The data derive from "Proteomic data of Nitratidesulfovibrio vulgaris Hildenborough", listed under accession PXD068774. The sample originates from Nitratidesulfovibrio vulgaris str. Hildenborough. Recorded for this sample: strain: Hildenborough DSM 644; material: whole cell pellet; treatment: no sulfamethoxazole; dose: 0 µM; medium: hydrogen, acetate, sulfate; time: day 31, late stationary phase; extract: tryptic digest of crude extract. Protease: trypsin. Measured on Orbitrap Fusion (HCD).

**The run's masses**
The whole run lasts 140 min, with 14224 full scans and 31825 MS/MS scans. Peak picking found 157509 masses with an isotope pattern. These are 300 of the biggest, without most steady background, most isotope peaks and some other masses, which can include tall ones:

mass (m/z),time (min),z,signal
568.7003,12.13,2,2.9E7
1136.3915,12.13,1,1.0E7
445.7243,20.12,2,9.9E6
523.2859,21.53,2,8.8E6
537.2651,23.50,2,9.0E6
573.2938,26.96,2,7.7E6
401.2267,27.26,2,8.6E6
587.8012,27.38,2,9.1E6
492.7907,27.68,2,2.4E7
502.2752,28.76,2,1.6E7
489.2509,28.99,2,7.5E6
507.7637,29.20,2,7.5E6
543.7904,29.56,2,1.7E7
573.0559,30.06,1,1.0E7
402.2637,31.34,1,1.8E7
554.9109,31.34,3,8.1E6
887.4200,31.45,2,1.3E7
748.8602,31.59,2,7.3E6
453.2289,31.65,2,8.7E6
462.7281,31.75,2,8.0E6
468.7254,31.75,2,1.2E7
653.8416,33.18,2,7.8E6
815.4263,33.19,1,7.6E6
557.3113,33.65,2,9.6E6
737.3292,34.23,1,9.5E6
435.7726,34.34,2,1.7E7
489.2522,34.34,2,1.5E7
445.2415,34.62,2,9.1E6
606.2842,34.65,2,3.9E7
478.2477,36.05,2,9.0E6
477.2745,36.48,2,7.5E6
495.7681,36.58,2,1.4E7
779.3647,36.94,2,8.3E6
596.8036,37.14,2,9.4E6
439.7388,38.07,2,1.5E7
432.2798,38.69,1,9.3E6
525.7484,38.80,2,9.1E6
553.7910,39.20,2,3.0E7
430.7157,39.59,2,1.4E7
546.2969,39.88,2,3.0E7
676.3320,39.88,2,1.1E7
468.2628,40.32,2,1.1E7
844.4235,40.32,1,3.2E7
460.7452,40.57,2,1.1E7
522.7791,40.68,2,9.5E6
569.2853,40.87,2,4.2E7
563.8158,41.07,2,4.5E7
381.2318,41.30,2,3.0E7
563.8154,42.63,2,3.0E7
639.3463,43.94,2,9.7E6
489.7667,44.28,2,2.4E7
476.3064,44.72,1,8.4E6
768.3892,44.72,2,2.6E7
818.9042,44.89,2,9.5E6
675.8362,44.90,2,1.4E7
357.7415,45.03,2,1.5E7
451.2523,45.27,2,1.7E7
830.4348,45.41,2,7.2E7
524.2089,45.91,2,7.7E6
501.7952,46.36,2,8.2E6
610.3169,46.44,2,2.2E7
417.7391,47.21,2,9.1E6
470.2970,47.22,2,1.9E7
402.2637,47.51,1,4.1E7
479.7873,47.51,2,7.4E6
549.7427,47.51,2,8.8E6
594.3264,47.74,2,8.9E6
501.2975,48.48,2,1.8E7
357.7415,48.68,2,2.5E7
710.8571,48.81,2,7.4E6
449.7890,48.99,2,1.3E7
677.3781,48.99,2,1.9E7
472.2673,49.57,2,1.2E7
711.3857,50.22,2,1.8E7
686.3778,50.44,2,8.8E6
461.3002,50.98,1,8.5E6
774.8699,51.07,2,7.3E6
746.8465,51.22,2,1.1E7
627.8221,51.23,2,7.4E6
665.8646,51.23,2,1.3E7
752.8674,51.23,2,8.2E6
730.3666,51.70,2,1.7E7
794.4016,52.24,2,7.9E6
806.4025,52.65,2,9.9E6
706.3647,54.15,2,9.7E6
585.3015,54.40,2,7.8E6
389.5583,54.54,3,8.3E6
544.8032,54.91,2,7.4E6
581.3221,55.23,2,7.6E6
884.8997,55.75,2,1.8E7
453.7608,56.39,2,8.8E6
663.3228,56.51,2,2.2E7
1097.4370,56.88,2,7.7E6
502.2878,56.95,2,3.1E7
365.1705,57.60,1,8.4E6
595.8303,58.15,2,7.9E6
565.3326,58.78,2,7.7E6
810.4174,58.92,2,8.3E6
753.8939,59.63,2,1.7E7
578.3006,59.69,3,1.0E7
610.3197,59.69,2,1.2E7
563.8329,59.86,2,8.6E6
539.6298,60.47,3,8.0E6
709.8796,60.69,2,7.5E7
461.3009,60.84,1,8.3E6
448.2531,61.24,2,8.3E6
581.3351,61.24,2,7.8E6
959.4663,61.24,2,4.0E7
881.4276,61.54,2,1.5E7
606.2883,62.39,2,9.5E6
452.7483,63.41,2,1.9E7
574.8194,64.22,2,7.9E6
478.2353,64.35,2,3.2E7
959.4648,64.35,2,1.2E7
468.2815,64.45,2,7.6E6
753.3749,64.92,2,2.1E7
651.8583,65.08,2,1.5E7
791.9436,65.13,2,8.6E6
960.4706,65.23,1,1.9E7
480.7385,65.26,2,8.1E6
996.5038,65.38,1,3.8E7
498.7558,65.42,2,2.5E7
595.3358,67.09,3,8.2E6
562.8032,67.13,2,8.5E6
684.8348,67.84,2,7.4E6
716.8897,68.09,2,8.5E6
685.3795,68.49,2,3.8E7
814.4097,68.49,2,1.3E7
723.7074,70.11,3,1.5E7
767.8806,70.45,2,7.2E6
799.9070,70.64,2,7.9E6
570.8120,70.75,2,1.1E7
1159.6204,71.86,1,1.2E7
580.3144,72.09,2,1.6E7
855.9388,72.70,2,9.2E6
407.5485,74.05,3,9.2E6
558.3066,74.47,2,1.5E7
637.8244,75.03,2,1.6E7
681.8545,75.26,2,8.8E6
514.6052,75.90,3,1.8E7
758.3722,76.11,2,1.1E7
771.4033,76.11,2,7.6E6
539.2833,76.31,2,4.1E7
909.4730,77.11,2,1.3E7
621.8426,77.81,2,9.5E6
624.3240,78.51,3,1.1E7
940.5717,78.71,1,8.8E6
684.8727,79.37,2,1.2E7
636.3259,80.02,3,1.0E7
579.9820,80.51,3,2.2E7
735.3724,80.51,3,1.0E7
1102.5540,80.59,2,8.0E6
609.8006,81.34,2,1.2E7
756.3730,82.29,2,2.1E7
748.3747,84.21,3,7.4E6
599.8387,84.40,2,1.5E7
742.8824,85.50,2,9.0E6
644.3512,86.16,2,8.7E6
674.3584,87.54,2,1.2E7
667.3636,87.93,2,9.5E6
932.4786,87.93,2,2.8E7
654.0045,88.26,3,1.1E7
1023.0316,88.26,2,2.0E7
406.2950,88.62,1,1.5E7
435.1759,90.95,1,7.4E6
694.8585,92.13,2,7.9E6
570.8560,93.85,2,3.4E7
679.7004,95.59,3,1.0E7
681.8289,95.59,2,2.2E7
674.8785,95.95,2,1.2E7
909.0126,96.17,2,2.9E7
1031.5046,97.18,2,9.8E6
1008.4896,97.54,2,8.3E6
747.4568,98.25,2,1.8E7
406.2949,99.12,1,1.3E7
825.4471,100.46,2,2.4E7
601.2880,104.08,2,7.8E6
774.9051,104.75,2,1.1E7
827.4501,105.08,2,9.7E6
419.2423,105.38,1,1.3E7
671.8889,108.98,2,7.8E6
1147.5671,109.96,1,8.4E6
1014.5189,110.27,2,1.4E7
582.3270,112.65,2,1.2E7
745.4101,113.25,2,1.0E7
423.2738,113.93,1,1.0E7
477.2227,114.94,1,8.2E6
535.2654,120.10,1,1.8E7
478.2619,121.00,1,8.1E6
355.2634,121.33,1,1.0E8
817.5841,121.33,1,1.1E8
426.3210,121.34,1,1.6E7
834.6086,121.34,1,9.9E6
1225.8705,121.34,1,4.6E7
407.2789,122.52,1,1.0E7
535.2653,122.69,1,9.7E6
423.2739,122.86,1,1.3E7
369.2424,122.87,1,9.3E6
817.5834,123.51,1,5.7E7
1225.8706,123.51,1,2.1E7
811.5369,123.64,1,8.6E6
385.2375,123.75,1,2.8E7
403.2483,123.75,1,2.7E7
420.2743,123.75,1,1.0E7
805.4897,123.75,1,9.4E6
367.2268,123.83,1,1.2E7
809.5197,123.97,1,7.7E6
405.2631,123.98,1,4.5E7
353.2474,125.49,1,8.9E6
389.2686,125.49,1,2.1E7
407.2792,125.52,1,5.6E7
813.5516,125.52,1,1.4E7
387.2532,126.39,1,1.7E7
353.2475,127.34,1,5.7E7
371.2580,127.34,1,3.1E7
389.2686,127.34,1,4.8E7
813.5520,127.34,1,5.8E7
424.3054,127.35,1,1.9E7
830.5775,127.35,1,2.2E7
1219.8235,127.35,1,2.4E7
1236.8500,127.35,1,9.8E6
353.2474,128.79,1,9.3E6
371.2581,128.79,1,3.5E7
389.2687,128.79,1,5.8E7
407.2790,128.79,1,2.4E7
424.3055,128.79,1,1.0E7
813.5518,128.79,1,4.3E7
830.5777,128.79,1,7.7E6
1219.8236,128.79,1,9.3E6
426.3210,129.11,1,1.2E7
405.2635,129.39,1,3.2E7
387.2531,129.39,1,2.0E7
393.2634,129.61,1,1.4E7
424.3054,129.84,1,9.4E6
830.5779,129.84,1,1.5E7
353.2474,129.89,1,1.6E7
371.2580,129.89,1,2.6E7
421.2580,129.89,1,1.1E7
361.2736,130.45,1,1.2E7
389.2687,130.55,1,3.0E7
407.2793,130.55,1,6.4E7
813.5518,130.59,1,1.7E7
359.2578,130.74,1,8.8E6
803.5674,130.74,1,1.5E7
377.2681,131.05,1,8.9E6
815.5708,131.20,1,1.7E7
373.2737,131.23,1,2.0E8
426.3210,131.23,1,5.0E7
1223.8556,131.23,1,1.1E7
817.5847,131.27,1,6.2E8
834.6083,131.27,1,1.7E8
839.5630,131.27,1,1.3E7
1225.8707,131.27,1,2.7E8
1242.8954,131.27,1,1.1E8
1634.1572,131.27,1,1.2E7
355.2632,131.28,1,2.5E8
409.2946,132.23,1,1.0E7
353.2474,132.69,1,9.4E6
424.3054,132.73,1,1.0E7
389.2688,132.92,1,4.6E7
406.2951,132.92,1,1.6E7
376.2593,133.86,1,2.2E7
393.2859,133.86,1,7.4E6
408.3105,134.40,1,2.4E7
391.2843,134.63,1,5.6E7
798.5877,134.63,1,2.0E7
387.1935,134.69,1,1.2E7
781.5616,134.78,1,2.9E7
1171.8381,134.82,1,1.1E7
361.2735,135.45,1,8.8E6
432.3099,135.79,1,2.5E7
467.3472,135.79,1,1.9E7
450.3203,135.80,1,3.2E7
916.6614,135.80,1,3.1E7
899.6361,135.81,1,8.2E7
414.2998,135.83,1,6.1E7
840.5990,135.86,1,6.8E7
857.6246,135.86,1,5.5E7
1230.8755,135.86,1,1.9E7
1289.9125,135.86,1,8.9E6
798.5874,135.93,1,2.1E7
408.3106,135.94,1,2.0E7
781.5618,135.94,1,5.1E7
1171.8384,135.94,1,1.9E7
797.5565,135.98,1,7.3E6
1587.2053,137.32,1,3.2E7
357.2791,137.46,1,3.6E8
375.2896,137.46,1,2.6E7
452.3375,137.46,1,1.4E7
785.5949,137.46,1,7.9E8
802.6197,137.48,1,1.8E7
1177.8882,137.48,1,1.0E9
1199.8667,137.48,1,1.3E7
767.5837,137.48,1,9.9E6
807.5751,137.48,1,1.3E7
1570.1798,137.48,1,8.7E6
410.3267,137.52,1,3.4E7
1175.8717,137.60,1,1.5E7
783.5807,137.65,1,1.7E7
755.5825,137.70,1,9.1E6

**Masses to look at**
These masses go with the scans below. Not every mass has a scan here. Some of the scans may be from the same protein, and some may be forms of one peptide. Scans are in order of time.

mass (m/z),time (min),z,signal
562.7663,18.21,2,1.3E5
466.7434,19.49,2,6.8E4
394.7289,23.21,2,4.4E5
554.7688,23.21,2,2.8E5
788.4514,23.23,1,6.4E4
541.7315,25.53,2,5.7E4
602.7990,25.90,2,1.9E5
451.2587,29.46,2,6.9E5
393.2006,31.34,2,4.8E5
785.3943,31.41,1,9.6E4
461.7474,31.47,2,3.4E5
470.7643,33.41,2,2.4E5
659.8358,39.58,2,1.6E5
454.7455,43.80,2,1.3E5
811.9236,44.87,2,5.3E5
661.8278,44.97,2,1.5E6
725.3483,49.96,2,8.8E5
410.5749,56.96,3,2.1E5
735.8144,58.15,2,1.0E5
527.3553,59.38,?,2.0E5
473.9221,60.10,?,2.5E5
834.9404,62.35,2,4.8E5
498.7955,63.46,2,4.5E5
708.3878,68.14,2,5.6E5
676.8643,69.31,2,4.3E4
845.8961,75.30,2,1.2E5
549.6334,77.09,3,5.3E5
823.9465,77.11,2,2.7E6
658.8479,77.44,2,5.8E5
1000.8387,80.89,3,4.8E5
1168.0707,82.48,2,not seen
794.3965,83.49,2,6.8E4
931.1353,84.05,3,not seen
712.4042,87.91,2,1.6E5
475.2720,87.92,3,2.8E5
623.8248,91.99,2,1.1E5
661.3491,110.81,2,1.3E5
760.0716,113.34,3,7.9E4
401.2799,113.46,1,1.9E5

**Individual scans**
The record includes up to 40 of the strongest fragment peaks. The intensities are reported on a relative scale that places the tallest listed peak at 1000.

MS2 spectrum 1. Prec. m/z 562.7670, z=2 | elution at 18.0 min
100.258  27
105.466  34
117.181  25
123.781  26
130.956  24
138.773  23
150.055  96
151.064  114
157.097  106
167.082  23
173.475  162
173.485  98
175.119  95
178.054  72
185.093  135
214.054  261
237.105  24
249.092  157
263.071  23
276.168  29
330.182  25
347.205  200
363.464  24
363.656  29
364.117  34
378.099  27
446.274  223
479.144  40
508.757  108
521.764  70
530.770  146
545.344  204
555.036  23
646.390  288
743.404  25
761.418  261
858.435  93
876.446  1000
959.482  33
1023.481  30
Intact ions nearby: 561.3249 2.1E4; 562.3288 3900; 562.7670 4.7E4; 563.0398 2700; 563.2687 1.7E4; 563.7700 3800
Plausible peptides:
- TM[+15.9949]DDTVVATR - 99%
Source protein: Transporter, putative (DVU_0766, Q72E13)
Peak annotations:
* 175.119 = y1
* 185.093 = b2-CH4SO
* 249.092 = b2
* 263.071 = internal M[+15.9949]D
* 276.168 = y2
* 330.182 = y3-NH3
* 347.205 = y3
* 364.117 = b3
* 378.099 = internal M[+15.9949]DD
* 446.274 = y4
* 479.144 = b4
* 530.770 = precursor-CH4SO++
* 545.344 = y5
* 646.390 = y6
* 743.404 = y7-H2O
* 761.418 = y7
* 858.435 = y8-H2O
* 876.446 = y8
* 959.482 = y9-CH4SO
* 1023.481 = y9

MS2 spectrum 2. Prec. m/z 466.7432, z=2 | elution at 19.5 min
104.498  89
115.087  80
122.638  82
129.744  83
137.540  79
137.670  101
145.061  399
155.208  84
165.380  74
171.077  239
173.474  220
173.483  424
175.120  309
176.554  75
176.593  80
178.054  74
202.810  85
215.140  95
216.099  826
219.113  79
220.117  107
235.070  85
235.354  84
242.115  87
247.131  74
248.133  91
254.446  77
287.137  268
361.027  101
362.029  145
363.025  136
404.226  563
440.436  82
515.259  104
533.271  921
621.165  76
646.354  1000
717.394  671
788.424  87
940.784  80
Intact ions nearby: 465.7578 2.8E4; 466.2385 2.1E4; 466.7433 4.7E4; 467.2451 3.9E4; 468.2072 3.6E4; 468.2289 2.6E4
Plausible peptides:
- SGAALETAGR - 99%
Source protein: Copper-translocating P-type ATPase (DVU_2324, Q729M6)
Peak annotations:
* 145.061 = b2
* 175.120 = y1
* 216.099 = b3
* 287.137 = b4
* 404.226 = y4
* 515.259 = y5-H2O
* 533.271 = y5
* 646.354 = y6
* 717.394 = y7
* 788.424 = y8

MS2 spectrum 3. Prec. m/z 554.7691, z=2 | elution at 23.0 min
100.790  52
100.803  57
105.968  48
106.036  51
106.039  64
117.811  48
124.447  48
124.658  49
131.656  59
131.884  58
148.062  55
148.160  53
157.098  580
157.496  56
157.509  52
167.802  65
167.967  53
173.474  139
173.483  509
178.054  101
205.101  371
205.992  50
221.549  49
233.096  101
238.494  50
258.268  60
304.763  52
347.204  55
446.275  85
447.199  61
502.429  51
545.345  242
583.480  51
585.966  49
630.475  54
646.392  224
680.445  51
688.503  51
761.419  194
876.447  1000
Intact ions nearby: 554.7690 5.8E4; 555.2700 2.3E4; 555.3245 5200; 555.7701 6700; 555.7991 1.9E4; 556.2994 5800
Compared with scan 1, this peptide measures about 16.00 Da lighter. The peaks in common include scan 1's y3, y4, y5, y6, y7 and y8. Shifted by that mass: that scan's b2 to 233.096.
Plausible peptides:
- TMDDTVVATR - 99%
Source protein: Transporter, putative (DVU_0766, Q72E13)
Peak annotations:
* 205.101 = a2
* 233.096 = b2
* 347.204 = y3
* 446.275 = y4
* 545.345 = y5
* 646.392 = y6
* 761.419 = y7
* 876.447 = y8

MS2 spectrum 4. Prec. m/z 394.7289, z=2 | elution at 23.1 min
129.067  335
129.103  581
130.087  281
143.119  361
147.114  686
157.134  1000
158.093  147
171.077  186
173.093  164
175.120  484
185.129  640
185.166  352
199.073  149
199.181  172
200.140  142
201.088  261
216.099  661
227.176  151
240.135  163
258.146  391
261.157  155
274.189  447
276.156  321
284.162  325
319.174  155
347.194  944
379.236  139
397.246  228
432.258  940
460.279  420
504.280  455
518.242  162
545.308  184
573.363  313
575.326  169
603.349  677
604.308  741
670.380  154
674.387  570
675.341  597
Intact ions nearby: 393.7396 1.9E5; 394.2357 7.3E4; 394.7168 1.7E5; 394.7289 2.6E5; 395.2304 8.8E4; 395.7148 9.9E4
Plausible peptides:
- TNLIAEK - 95%
Source protein: Transporter, putative (DVU_0766, Q72E13)
Peak annotations:
* 129.103 = y1-H2O
* 130.087 = y1-NH3
* 147.114 = y1
* 199.073 = b2-NH3
* 216.099 = b2
* 258.146 = y2-H2O
* 276.156 = y2
* 347.194 = y3
* 460.279 = y4
* 573.363 = y5
* 670.380 = y6-NH3

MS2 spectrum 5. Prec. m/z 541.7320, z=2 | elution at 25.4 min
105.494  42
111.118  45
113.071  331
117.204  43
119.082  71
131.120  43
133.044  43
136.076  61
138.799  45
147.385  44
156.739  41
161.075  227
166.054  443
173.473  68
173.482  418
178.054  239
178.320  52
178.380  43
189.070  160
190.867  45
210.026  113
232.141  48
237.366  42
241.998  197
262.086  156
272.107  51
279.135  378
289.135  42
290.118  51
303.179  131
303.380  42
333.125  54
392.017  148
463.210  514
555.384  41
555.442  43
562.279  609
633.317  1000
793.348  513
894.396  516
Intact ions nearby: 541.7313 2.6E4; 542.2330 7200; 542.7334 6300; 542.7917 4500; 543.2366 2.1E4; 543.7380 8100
Plausible peptides:
- GMTC[+57.0215]AVC[+57.0215]AGR - 99%
Source protein: Copper-translocating P-type ATPase (DVU_2324, Q729M6)
Peak annotations:
* 133.044 = Imm-C(cam)
* 161.075 = a2
* 189.070 = b2
* 232.141 = y2
* 262.086 = internal TC[+57.0215]
* 272.107 = b3-H2O
* 290.118 = b3
* 303.179 = y3
* 333.125 = internal TC[+57.0215]A
* 463.210 = y4
* 562.279 = y5
* 633.317 = y6
* 793.348 = y7
* 894.396 = y8

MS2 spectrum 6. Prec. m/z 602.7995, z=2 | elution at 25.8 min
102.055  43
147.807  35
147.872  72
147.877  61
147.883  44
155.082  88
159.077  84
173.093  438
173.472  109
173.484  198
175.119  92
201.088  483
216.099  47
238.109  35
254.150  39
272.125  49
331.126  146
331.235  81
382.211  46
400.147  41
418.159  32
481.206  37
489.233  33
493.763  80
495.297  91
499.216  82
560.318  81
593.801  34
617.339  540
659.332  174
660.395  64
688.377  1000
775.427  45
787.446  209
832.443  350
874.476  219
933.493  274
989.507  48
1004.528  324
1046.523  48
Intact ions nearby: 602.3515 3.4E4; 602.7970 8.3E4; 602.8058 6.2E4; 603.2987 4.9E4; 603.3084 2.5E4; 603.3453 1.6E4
Plausible peptides:
- TGGDSVAGGTINR - 99%
Source protein: Copper-translocating P-type ATPase (DVU_2324, Q729M6)
Peak annotations:
* 159.077 = b2
* 175.119 = y1
* 216.099 = b3
* 331.126 = b4
* 400.147 = b5-H2O
* 418.159 = b5
* 499.216 = b6-H2O
* 560.318 = y5
* 593.801 = precursor-H2O++
* 617.339 = y6
* 688.377 = y7
* 787.446 = y8
* 874.476 = y9
* 989.507 = y10
* 1046.523 = y11
Likely also present: AEATGDESIAIK [z=2] - b2 201.088, b3 272.125, y3 331.235, y6 660.395, y7 775.427, y8 832.443, y9 933.493, y10 1004.528

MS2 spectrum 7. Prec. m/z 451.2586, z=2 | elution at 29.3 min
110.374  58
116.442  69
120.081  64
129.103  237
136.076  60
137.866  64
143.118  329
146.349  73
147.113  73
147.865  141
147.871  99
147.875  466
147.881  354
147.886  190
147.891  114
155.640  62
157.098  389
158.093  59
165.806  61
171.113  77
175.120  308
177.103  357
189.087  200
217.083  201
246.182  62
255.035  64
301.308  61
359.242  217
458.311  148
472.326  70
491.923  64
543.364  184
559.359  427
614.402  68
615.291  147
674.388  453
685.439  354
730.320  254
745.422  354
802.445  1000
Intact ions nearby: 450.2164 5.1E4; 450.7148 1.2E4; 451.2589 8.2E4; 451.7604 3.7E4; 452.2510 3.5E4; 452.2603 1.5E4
Plausible peptides:
- VGADTVLAR - 99%
Source protein: Copper-translocating P-type ATPase (DVU_2324, Q729M6)
Peak annotations:
* 129.103 = a2
* 157.098 = b2
* 158.093 = y1-NH3
* 175.120 = y1
* 189.087 = internal DT-CO
* 217.083 = internal DT
* 359.242 = y3
* 458.311 = y4
* 559.359 = y5
* 674.388 = y6
* 745.422 = y7
* 802.445 = y8

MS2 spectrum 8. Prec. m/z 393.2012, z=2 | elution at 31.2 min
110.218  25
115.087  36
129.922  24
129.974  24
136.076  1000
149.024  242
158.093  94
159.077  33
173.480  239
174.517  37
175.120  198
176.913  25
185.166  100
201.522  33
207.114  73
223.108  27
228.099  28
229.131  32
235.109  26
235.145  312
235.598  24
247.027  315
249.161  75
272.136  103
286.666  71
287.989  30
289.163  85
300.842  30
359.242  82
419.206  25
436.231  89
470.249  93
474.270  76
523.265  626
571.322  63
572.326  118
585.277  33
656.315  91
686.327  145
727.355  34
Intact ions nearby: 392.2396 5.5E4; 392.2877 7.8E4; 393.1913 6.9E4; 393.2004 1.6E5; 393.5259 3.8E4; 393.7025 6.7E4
Plausible peptides:
- VYSFGGR - 99%
Source protein: Transporter, putative (DVU_0766, Q72E13)
Peak annotations:
* 136.076 = Imm-Y
* 158.093 = y1-NH3
* 175.120 = y1
* 207.114 = internal SF-CO
* 235.109 = internal SF
* 235.145 = a2
* 272.136 = y3-NH3
* 289.163 = y3
* 419.206 = y4-NH3
* 436.231 = y4
* 523.265 = y5
* 686.327 = y6

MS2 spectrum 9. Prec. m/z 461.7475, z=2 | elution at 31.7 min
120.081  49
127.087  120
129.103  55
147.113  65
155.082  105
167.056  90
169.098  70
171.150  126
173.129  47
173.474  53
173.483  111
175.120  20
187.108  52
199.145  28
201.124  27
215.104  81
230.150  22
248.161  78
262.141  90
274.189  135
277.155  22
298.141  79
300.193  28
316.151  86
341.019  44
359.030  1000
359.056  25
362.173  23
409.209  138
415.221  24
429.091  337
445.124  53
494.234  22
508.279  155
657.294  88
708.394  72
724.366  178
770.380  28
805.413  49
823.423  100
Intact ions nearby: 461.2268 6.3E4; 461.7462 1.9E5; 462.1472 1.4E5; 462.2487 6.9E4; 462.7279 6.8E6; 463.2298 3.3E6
Plausible peptides:
- VDTVVFDK - 99%
Source protein: Copper-translocating P-type ATPase (DVU_2324, Q729M6)
Peak annotations:
* 120.081 = Imm-F
* 129.103 = y1-H2O
* 147.113 = y1
* 187.108 = a2
* 215.104 = b2
* 262.141 = y2
* 298.141 = b3-H2O
* 300.193 = internal TVV
* 316.151 = b3
* 362.173 = internal VFD
* 409.209 = y3
* 415.221 = b4
* 508.279 = y4
* 708.394 = y6
* 805.413 = y7-H2O
* 823.423 = y7

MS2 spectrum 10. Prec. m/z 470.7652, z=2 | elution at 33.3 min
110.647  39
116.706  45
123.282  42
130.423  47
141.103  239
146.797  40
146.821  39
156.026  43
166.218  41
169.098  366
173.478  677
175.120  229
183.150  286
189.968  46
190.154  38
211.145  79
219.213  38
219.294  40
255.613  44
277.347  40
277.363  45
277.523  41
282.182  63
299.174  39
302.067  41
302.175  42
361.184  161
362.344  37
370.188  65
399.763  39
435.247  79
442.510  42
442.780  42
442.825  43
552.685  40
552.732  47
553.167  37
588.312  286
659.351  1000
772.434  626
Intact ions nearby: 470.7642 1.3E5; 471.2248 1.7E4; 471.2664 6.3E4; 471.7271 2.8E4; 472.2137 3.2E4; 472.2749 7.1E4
Plausible peptides:
- APIANIADR - 99%
Source protein: Copper-translocating P-type ATPase (DVU_2324, Q729M6)
Peak annotations:
* 141.103 = a2
* 169.098 = b2
* 175.120 = y1
* 183.150 = internal PI-CO
* 211.145 = internal PI
* 282.182 = b3
* 299.174 = internal IAN
* 361.184 = y3
* 435.247 = y8++
* 588.312 = y5
* 659.351 = y6
* 772.434 = y7

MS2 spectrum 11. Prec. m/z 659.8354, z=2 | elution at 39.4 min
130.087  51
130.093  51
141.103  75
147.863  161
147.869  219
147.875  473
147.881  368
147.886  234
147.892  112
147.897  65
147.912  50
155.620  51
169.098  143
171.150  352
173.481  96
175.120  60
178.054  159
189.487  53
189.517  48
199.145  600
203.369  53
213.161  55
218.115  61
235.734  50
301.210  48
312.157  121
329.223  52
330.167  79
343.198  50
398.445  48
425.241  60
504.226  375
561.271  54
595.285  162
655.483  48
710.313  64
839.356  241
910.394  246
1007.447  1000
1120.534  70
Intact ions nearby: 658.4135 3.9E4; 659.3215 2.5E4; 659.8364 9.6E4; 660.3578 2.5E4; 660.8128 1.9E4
Plausible peptides:
- VVIPAEDAYGER - 99%
Source protein: Peptidyl-prolyl cis-trans isomerase (DVU_2569, Q728N4)
Peak annotations:
* 141.103 = internal PA-CO
* 169.098 = internal PA
* 171.150 = a2
* 175.120 = y1
* 199.145 = b2
* 213.161 = internal VI
* 504.226 = y9++
* 595.285 = y5
* 710.313 = y6
* 839.356 = y7
* 910.394 = y8
* 1007.447 = y9
* 1120.534 = y10

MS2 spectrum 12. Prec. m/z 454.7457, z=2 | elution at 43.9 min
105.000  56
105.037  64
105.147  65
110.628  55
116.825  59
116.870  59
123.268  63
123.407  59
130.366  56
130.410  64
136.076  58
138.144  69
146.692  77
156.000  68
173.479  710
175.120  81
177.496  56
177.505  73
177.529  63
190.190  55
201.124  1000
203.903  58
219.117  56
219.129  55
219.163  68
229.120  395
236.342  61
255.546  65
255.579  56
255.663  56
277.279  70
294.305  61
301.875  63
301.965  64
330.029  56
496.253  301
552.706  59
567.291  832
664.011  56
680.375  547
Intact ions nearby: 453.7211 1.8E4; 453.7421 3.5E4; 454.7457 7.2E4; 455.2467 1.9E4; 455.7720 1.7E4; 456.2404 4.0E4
Plausible peptides:
- DLLATYGR - 99%
Source protein: Glycosyl transferase, group 2 family protein (DVU_3287, Q725Y7)
Peak annotations:
* 136.076 = Imm-Y
* 175.120 = y1
* 201.124 = a2
* 229.120 = b2
* 496.253 = y4
* 567.291 = y5
* 680.375 = y6

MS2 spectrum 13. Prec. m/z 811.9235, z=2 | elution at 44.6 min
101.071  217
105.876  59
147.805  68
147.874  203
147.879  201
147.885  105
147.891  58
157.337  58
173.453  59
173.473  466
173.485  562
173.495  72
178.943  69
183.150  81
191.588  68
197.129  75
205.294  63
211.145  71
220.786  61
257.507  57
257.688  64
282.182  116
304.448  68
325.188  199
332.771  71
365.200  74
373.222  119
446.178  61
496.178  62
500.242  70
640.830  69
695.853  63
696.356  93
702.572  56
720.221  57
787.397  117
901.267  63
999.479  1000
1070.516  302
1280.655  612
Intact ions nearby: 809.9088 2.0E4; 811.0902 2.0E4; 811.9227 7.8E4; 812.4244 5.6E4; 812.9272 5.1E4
Plausible peptides:
- LTQPLAPDVAEDTPR - 90%
Source protein: Copper-translocating P-type ATPase (DVU_2324, Q729M6)
Peak annotations:
* 101.071 = Imm-Q
* 183.150 = internal PL-CO
* 197.129 = b2-H2O
* 211.145 = internal PL
* 282.182 = internal PLA
* 325.188 = b3-H2O
* 373.222 = y3
* 500.242 = y9++
* 640.830 = y12++
* 695.853 = y13-H2O++
* 696.356 = y13-H2O++ iso1
* 787.397 = y7
* 999.479 = y9
* 1070.516 = y10
* 1280.655 = y12

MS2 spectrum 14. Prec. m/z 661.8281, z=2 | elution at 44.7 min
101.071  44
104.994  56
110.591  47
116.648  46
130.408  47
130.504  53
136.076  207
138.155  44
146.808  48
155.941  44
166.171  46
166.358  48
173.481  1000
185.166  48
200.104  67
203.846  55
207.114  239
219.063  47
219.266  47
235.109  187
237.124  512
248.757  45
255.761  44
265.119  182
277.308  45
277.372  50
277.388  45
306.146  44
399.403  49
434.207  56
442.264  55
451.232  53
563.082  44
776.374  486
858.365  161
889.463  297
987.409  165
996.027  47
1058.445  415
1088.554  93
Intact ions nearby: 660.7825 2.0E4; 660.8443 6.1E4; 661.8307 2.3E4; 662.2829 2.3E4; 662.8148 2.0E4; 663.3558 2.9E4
Plausible peptides:
- AYAQIGQEGVMR - 90%
Source protein: ADP-L-glycero-D-manno-heptose-6-epimerase (hldD, Q72ET7)
Peak annotations:
* 101.071 = Imm-Q
* 136.076 = Imm-Y
* 207.114 = a2
* 235.109 = b2
* 306.146 = b3
* 434.207 = b4
* 776.374 = y7
* 889.463 = y8
* 1088.554 = y10

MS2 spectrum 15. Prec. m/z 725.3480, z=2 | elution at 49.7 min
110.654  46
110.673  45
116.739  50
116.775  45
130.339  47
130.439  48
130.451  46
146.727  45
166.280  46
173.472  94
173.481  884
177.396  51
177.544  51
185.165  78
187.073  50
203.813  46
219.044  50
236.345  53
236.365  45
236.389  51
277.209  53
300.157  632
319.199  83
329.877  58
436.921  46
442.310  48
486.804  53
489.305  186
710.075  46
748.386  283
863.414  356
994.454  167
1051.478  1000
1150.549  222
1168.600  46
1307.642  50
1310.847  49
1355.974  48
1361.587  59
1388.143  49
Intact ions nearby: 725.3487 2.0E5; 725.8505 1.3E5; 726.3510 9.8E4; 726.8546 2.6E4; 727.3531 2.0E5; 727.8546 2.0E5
Plausible peptides:
- ADLVGMDGSDGLATK - 99%
Source protein: Transporter, putative (DVU_0766, Q72E13)
Peak annotations:
* 187.073 = b2
* 300.157 = b3
* 319.199 = y3
* 489.305 = y5
* 748.386 = y8
* 863.414 = y9
* 994.454 = y10
* 1051.478 = y11
* 1150.549 = y12

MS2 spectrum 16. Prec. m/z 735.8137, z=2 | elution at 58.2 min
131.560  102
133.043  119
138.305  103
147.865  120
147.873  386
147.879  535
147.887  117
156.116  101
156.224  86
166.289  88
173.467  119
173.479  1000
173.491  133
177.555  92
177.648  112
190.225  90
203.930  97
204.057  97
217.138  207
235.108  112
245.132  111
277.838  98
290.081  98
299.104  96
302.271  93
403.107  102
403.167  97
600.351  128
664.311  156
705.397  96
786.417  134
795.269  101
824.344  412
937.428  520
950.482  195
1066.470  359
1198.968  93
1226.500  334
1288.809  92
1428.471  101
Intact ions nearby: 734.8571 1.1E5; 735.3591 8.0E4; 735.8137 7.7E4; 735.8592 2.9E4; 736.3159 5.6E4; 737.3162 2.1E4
Plausible peptides:
- MLC[+57.0215]ELC[+57.0215]METGAR - 90%
Source protein: ADP-L-glycero-D-manno-heptose-6-epimerase (hldD, Q72ET7)
Peak annotations:
* 133.043 = Imm-C(cam)
* 217.138 = a2
* 245.132 = b2
* 403.167 = internal LC[+57.0215]E
* 664.311 = y6
* 824.344 = y7
* 937.428 = y8
* 1066.470 = y9
* 1226.500 = y10

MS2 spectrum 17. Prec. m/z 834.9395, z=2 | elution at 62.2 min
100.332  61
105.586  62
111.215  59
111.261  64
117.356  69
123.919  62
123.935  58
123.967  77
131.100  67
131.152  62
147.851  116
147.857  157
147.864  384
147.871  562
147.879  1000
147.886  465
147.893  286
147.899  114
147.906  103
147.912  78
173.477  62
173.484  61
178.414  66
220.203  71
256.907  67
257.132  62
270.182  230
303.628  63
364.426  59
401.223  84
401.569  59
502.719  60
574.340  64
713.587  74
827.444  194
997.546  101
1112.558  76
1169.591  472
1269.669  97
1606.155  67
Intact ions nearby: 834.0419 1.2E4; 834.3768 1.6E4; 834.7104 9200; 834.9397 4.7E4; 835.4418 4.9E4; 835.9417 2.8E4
Plausible peptides:
- VVAMVGDGINDAPALAR - 90%
Source protein: Copper-translocating P-type ATPase (DVU_2324, Q729M6)
Peak annotations:
* 270.182 = b3
* 401.223 = b4
* 827.444 = y8
* 997.546 = y10
* 1169.591 = y12

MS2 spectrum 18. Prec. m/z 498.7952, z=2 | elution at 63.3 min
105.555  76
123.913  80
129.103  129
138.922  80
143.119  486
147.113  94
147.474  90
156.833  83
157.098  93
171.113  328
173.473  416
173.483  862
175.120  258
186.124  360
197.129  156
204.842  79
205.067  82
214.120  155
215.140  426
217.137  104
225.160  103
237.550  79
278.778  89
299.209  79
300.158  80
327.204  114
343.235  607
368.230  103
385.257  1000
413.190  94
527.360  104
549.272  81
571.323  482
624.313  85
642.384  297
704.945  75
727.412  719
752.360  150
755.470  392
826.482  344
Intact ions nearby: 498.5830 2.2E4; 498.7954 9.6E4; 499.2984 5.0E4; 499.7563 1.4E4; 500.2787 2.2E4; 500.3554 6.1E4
Plausible peptides:
- GIVGVADPLR - 99%
Source protein: Copper-translocating P-type ATPase (DVU_2324, Q729M6)
Peak annotations:
* 129.103 = internal VG-CO
* 143.119 = a2
* 157.098 = internal VG
* 171.113 = b2
* 175.120 = y1
* 299.209 = a4
* 327.204 = b4
* 368.230 = y3-NH3
* 385.257 = y3
* 571.323 = y5
* 727.412 = y7
* 826.482 = y8
Likely also present: ELLDALPVK [z=2] - y1 147.113, y3 343.235, y5 527.360, y6 642.384, y7 755.470

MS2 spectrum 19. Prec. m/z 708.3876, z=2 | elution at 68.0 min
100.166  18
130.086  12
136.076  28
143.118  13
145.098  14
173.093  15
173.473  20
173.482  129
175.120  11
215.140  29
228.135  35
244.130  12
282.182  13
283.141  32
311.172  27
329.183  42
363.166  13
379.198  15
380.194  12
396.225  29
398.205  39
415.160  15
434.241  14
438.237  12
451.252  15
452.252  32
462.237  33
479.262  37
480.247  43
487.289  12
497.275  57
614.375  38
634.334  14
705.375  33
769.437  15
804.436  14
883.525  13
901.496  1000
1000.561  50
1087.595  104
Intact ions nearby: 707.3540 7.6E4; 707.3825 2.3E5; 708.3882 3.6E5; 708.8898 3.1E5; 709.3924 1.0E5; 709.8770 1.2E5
Plausible peptides:
- GGLTSVPVAMQLSR - 99%
Source protein: Copper-translocating P-type ATPase (DVU_2324, Q729M6)
Peak annotations:
* 175.120 = y1
* 215.140 = internal LT
* 228.135 = b3
* 311.172 = b4-H2O
* 329.183 = b4
* 398.205 = b5-H2O
* 451.252 = y8++
* 497.275 = b6-H2O
* 634.334 = y5
* 705.375 = y6
* 804.436 = y7
* 901.496 = y8
* 1000.561 = y9
* 1087.595 = y10

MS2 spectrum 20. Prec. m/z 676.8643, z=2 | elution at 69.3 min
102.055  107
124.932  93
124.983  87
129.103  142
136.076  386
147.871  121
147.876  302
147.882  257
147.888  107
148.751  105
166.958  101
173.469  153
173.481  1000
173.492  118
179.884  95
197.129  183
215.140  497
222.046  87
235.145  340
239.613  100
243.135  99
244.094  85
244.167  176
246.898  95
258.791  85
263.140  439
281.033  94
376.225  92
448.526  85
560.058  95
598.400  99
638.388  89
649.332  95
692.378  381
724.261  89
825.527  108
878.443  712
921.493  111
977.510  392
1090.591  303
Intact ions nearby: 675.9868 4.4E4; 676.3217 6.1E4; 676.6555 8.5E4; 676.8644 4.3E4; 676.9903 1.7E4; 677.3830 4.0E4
Plausible peptides:
- VYLVGEPSVSFR - 90%
Source protein: Transporter, putative (DVU_0766, Q72E13)
Peak annotations:
* 102.055 = Imm-E
* 136.076 = Imm-Y
* 235.145 = a2
* 263.140 = b2
* 376.225 = b3
* 692.378 = y6
* 878.443 = y8
* 977.510 = y9
* 1090.591 = y10

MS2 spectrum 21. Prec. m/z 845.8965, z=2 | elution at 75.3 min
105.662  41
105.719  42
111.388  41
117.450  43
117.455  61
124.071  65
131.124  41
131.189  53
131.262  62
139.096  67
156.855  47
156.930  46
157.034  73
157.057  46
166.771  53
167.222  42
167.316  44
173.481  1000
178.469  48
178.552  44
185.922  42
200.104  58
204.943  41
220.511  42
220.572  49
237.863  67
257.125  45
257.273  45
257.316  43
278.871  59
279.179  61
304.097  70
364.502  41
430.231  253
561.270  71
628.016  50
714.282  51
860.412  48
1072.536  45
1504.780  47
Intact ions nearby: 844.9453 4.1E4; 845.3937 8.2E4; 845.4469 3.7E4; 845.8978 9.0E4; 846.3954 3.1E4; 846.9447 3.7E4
Plausible peptides:
- QAGMDEVVAEVMPDAK with an M+1 precursor - 85%
Source protein: Copper-translocating P-type ATPase (DVU_2324, Q729M6)
Peak annotations:
* 200.104 = b2
* 257.125 = b3
* 430.231 = y4
* 561.270 = y5
* 714.282 = b7-NH3

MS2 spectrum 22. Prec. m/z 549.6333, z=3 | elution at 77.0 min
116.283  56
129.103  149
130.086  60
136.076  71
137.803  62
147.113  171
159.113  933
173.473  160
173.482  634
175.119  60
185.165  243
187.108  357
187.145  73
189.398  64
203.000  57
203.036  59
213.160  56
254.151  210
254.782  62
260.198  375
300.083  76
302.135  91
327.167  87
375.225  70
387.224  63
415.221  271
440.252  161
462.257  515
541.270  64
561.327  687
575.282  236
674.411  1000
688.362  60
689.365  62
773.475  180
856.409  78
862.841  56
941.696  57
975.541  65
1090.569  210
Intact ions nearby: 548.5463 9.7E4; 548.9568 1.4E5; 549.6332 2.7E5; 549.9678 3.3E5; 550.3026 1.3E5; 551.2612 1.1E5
Plausible peptides:
- SVGTIVDDSVIVSDIK - 99%
Source protein: Transporter, putative (DVU_0766, Q72E13)
Peak annotations:
* 129.103 = y1-H2O
* 130.086 = y1-NH3
* 147.113 = y1
* 159.113 = a2
* 185.165 = internal IV-CO
* 187.108 = b2
* 213.160 = internal IV
* 260.198 = y2
* 302.135 = internal DSV
* 327.167 = b4-H2O
* 375.225 = y3
* 415.221 = internal DSVI
* 440.252 = b5-H2O
* 462.257 = y4
* 561.327 = y5
* 674.411 = y6
* 773.475 = y7
* 856.409 = b9-H2O
* 975.541 = y9
* 1090.569 = y10

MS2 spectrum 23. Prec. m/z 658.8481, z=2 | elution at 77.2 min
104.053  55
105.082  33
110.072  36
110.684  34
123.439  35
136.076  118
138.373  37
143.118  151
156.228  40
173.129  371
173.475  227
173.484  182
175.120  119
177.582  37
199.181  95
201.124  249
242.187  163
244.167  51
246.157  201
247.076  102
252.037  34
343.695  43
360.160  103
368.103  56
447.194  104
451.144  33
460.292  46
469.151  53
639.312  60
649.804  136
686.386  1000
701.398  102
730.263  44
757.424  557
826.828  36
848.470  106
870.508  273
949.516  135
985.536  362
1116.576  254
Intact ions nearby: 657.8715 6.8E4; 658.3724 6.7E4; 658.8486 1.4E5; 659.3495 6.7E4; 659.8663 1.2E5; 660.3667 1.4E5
Plausible peptides:
- SLMDLAPETALR - 99%
Source protein: Copper-translocating P-type ATPase (DVU_2324, Q729M6)
Peak annotations:
* 104.053 = Imm-M
* 173.129 = a2
* 175.120 = y1
* 201.124 = b2
* 247.076 = internal MD
* 343.695 = y6++
* 360.160 = internal LMD
* 447.194 = b4
* 460.292 = y4
* 686.386 = y6
* 757.424 = y7
* 870.508 = y8
* 985.536 = y9
* 1116.576 = y10

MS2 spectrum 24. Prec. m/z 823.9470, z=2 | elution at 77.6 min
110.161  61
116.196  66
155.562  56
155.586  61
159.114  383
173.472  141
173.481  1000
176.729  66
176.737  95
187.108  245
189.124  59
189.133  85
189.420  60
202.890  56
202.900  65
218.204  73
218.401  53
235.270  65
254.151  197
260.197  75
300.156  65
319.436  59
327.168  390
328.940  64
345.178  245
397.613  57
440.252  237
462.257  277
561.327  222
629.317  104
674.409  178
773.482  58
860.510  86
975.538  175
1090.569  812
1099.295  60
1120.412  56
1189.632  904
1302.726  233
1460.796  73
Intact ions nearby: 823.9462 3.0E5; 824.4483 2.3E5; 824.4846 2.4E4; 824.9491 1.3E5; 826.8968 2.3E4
The same neutral mass as scan 22, at another charge. Shared peaks include that scan's b2, y2, y4, y5, y6, y7, y9 and y10.
Plausible peptides:
- SVGTIVDDSVIVSDIK - 99%
Source protein: Transporter, putative (DVU_0766, Q72E13)
Peak annotations:
* 159.114 = a2
* 187.108 = b2
* 260.197 = y2
* 327.168 = b4-H2O
* 345.178 = b4
* 440.252 = b5-H2O
* 462.257 = y4
* 561.327 = y5
* 674.409 = y6
* 773.482 = y7
* 860.510 = y8
* 975.538 = y9
* 1090.569 = y10
* 1189.632 = y11
* 1302.726 = y12
* 1460.796 = y14

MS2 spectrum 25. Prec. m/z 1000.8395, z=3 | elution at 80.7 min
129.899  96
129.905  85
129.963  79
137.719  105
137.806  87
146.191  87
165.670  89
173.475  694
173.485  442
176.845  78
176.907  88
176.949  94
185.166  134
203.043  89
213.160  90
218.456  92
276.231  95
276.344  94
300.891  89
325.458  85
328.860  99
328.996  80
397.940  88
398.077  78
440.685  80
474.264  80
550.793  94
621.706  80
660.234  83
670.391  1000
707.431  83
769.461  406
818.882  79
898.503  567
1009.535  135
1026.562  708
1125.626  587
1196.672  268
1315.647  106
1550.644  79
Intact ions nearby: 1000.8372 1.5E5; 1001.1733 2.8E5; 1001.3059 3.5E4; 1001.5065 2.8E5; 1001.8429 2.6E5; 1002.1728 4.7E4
Plausible peptides:
- LVSADGGPAVGHEAGDGTNVAVQEVPVAEVR - 90%
Source protein: Copper-translocating P-type ATPase (DVU_2324, Q729M6)
Peak annotations:
* 185.166 = a2
* 213.160 = b2
* 474.264 = y4
* 670.391 = y6
* 769.461 = y7
* 898.503 = y8
* 1009.535 = y9-NH3
* 1026.562 = y9
* 1125.626 = y10
* 1196.672 = y11
* 1315.647 = y27++

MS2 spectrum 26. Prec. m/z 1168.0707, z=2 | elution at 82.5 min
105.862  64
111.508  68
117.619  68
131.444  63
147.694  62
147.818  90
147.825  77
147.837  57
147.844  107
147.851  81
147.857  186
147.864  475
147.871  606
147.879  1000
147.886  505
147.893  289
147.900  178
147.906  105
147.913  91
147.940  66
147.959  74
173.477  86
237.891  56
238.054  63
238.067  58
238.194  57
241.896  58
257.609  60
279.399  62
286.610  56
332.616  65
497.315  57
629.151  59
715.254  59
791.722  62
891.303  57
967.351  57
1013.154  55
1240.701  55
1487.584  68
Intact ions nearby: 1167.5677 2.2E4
Plausible peptides: no reliable match

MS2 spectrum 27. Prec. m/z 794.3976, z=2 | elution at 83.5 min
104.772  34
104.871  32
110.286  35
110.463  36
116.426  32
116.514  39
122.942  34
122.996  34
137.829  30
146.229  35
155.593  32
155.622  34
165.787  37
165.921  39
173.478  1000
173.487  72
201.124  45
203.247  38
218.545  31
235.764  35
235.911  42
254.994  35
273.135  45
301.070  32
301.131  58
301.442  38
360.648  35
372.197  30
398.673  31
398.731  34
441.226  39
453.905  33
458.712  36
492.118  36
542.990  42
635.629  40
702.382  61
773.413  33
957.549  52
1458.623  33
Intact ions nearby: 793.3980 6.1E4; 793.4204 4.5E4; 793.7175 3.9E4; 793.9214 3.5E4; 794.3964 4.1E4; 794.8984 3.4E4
Plausible peptides:
- DIDDATALAVEDAIR - 60%
Source protein: 1,4-dihydroxy-6-naphtoate synthase (mqnD, Q727U9), if the peptide is right
Peak annotations:
* 201.124 = a2
* 702.382 = y6
* 773.413 = y7
* 957.549 = y9

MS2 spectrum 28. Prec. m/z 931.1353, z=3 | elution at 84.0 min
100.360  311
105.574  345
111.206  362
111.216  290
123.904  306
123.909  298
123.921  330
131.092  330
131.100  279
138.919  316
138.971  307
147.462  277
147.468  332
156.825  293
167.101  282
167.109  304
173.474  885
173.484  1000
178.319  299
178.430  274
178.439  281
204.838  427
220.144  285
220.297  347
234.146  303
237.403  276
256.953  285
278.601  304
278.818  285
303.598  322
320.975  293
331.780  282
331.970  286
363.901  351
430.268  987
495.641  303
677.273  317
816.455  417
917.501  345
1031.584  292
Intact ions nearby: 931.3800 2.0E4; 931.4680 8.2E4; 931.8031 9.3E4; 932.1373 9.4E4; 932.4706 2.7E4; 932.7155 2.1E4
Plausible peptides:
- IPVDGTVVSGTSSVDESMLTGESLPVSK - 60%
Source protein: Copper-translocating P-type ATPase (DVU_2324, Q729M6), if the peptide is right
Peak annotations:
* 167.109 = y3++
* 234.146 = y2
* 430.268 = y4
* 816.455 = y8
* 917.501 = y9

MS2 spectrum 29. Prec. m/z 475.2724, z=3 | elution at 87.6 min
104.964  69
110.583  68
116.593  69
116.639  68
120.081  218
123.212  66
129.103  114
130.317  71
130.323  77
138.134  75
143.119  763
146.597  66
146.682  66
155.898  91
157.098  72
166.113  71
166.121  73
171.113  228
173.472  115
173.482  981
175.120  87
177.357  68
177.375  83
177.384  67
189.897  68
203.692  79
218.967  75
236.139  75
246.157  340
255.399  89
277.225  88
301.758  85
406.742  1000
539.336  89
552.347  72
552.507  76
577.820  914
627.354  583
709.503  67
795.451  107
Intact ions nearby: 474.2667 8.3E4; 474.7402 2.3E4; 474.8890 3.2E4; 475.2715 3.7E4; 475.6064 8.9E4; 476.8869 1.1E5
Plausible peptides:
- GIVGVADPLRAEAR - 90%
Source protein: Copper-translocating P-type ATPase (DVU_2324, Q729M6)
Peak annotations:
* 129.103 = internal VG-CO
* 143.119 = a2
* 157.098 = internal VG
* 171.113 = b2
* 175.120 = y1
* 246.157 = y2
* 406.742 = y7++
* 577.820 = y11++
* 627.354 = y12++
* 795.451 = y7-NH3

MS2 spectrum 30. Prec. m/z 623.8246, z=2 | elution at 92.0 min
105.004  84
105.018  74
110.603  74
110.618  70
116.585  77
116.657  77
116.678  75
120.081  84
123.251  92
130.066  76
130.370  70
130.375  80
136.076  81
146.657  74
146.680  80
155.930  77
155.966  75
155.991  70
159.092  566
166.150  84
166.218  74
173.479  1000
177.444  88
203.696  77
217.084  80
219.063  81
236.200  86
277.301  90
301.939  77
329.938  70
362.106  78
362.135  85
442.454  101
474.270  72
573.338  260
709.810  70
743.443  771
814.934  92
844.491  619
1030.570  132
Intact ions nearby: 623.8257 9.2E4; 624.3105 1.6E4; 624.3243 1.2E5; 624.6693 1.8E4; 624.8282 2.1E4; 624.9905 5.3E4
Plausible peptides:
- TDWTGLVDALR - 99%
Source protein: Heptosyltransferase family protein (DVU_1464, Q72C20)
Peak annotations:
* 159.092 = Imm-W
* 217.084 = b2
* 474.270 = y4
* 573.338 = y5
* 743.443 = y7
* 844.491 = y8
* 1030.570 = y9

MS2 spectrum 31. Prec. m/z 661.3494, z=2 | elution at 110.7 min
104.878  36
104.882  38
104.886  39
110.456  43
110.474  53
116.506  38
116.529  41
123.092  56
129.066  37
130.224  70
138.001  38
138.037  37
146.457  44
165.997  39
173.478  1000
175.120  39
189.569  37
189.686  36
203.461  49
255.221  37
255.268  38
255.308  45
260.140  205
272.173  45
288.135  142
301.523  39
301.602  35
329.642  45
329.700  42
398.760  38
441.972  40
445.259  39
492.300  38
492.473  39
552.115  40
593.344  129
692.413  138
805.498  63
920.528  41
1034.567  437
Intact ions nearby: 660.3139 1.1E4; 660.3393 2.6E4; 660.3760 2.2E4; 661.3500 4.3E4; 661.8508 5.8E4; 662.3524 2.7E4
Plausible peptides:
- TWNDLVTAVFR - 99%
Source protein: ADP-L-glycero-D-manno-heptose-6-epimerase (hldD, Q72ET7)
Peak annotations:
* 175.120 = y1
* 260.140 = a2
* 288.135 = b2
* 492.300 = y4
* 593.344 = y5
* 692.413 = y6
* 805.498 = y7
* 920.528 = y8
* 1034.567 = y9

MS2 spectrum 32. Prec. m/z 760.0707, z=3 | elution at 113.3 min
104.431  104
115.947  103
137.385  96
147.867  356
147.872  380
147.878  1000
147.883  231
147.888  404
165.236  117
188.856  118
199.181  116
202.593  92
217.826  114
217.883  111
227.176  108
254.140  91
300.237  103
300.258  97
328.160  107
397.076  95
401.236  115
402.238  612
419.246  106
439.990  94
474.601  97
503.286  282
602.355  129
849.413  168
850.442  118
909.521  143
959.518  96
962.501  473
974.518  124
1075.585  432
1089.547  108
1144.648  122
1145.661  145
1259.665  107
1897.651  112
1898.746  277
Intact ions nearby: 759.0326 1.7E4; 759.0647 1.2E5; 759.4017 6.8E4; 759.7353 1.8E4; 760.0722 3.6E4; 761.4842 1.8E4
Plausible peptides:
- LLDPTHGDILLDGDSLVTPGTK with an M+1 precursor - 90%
Peak annotations:
* 199.181 = a2
* 227.176 = b2
* 402.238 = y4
* 503.286 = y5
* 602.355 = y6
* 849.413 = b8
* 962.501 = b9
* 974.518 = y10
* 1075.585 = b10
* 1089.547 = y11

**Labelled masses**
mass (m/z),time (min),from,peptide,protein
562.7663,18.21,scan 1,TM[+15.9949]DDTVVATR,"Transporter, putative (Q72E13)"
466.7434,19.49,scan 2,SGAALETAGR,Copper-translocating P-type ATPase (Q729M6)
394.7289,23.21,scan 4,TNLIAEK,"Transporter, putative (Q72E13)"
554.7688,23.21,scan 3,TMDDTVVATR,"Transporter, putative (Q72E13)"
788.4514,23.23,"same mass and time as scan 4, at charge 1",TNLIAEK,"Transporter, putative (Q72E13)"
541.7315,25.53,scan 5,GMTC[+57.0215]AVC[+57.0215]AGR,Copper-translocating P-type ATPase (Q729M6)
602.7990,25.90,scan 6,TGGDSVAGGTINR,Copper-translocating P-type ATPase (Q729M6)
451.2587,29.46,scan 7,VGADTVLAR,Copper-translocating P-type ATPase (Q729M6)
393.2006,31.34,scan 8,VYSFGGR,"Transporter, putative (Q72E13)"
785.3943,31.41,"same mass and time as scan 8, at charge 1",VYSFGGR,"Transporter, putative (Q72E13)"
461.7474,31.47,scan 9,VDTVVFDK,Copper-translocating P-type ATPase (Q729M6)
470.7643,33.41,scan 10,APIANIADR,Copper-translocating P-type ATPase (Q729M6)
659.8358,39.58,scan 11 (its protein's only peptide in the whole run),VVIPAEDAYGER,Peptidyl-prolyl cis-trans isomerase (Q728N4) (rests on one peptide)
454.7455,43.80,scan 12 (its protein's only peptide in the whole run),DLLATYGR,"Glycosyl transferase, group 2 family protein (Q725Y7) (rests on one peptide)"
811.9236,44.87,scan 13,LTQPLAPDVAEDTPR,Copper-translocating P-type ATPase (Q729M6)
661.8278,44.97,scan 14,AYAQIGQEGVMR,hldD
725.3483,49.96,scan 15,ADLVGMDGSDGLATK,"Transporter, putative (Q72E13)"
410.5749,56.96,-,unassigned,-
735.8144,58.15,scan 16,MLC[+57.0215]ELC[+57.0215]METGAR,hldD
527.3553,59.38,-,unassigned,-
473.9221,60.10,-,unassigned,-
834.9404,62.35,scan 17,VVAMVGDGINDAPALAR,Copper-translocating P-type ATPase (Q729M6)
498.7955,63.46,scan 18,GIVGVADPLR,Copper-translocating P-type ATPase (Q729M6)
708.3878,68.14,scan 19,GGLTSVPVAMQLSR,Copper-translocating P-type ATPase (Q729M6)
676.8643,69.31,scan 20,VYLVGEPSVSFR,"Transporter, putative (Q72E13)"
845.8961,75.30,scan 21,QAGMDEVVAEVMPDAK with an M+1 precursor,Copper-translocating P-type ATPase (Q729M6)
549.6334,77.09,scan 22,SVGTIVDDSVIVSDIK,"Transporter, putative (Q72E13)"
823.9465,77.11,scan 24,SVGTIVDDSVIVSDIK,"Transporter, putative (Q72E13)"
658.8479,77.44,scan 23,SLMDLAPETALR,Copper-translocating P-type ATPase (Q729M6)
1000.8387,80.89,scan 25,LVSADGGPAVGHEAGDGTNVAVQEVPVAEVR,Copper-translocating P-type ATPase (Q729M6)
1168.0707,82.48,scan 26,unassigned,-
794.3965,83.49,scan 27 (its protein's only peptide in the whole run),DIDDATALAVEDAIR (uncertain),"mqnD, if the peptide is right (rests on one peptide)"
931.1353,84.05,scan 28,IPVDGTVVSGTSSVDESMLTGESLPVSK (uncertain),"Copper-translocating P-type ATPase (Q729M6), if the peptide is right"
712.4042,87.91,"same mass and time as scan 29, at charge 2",GIVGVADPLRAEAR,Copper-translocating P-type ATPase (Q729M6)
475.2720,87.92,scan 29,GIVGVADPLRAEAR,Copper-translocating P-type ATPase (Q729M6)
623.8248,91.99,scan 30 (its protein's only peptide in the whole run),TDWTGLVDALR,Heptosyltransferase family protein (Q72C20) (rests on one peptide)
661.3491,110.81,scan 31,TWNDLVTAVFR,hldD
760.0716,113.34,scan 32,LLDPTHGDILLDGDSLVTPGTK with an M+1 precursor,-
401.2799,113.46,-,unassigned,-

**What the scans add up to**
- Scans 1, 3, 4, 8, 15, 20, 22 and 24: 6 peptides of Transporter, putative (DVU_0766, Q72E13). These scans cover residues 31-80, 108-117 and 120-126 of its 176 residues.
- Scans 2, 5, 6, 7, 9, 10, 13, 17, 18, 19, 21, 23, 25 and 29: 14 peptides of Copper-translocating P-type ATPase (DVU_2324, Q729M6). These scans cover residues 18-27, 324-366, 407-419, 430-438, 451-459, 530-547, 590-604, 710-723, 753-768, 781-797 and 822-835 of its 905 residues. Scan 28 may belong here too.
- Scans 14, 16 and 31: 3 peptides of ADP-L-glycero-D-manno-heptose-6-epimerase (hldD, Q72ET7). These scans cover residues 99-110, 189-200 and 250-260 of its 323 residues.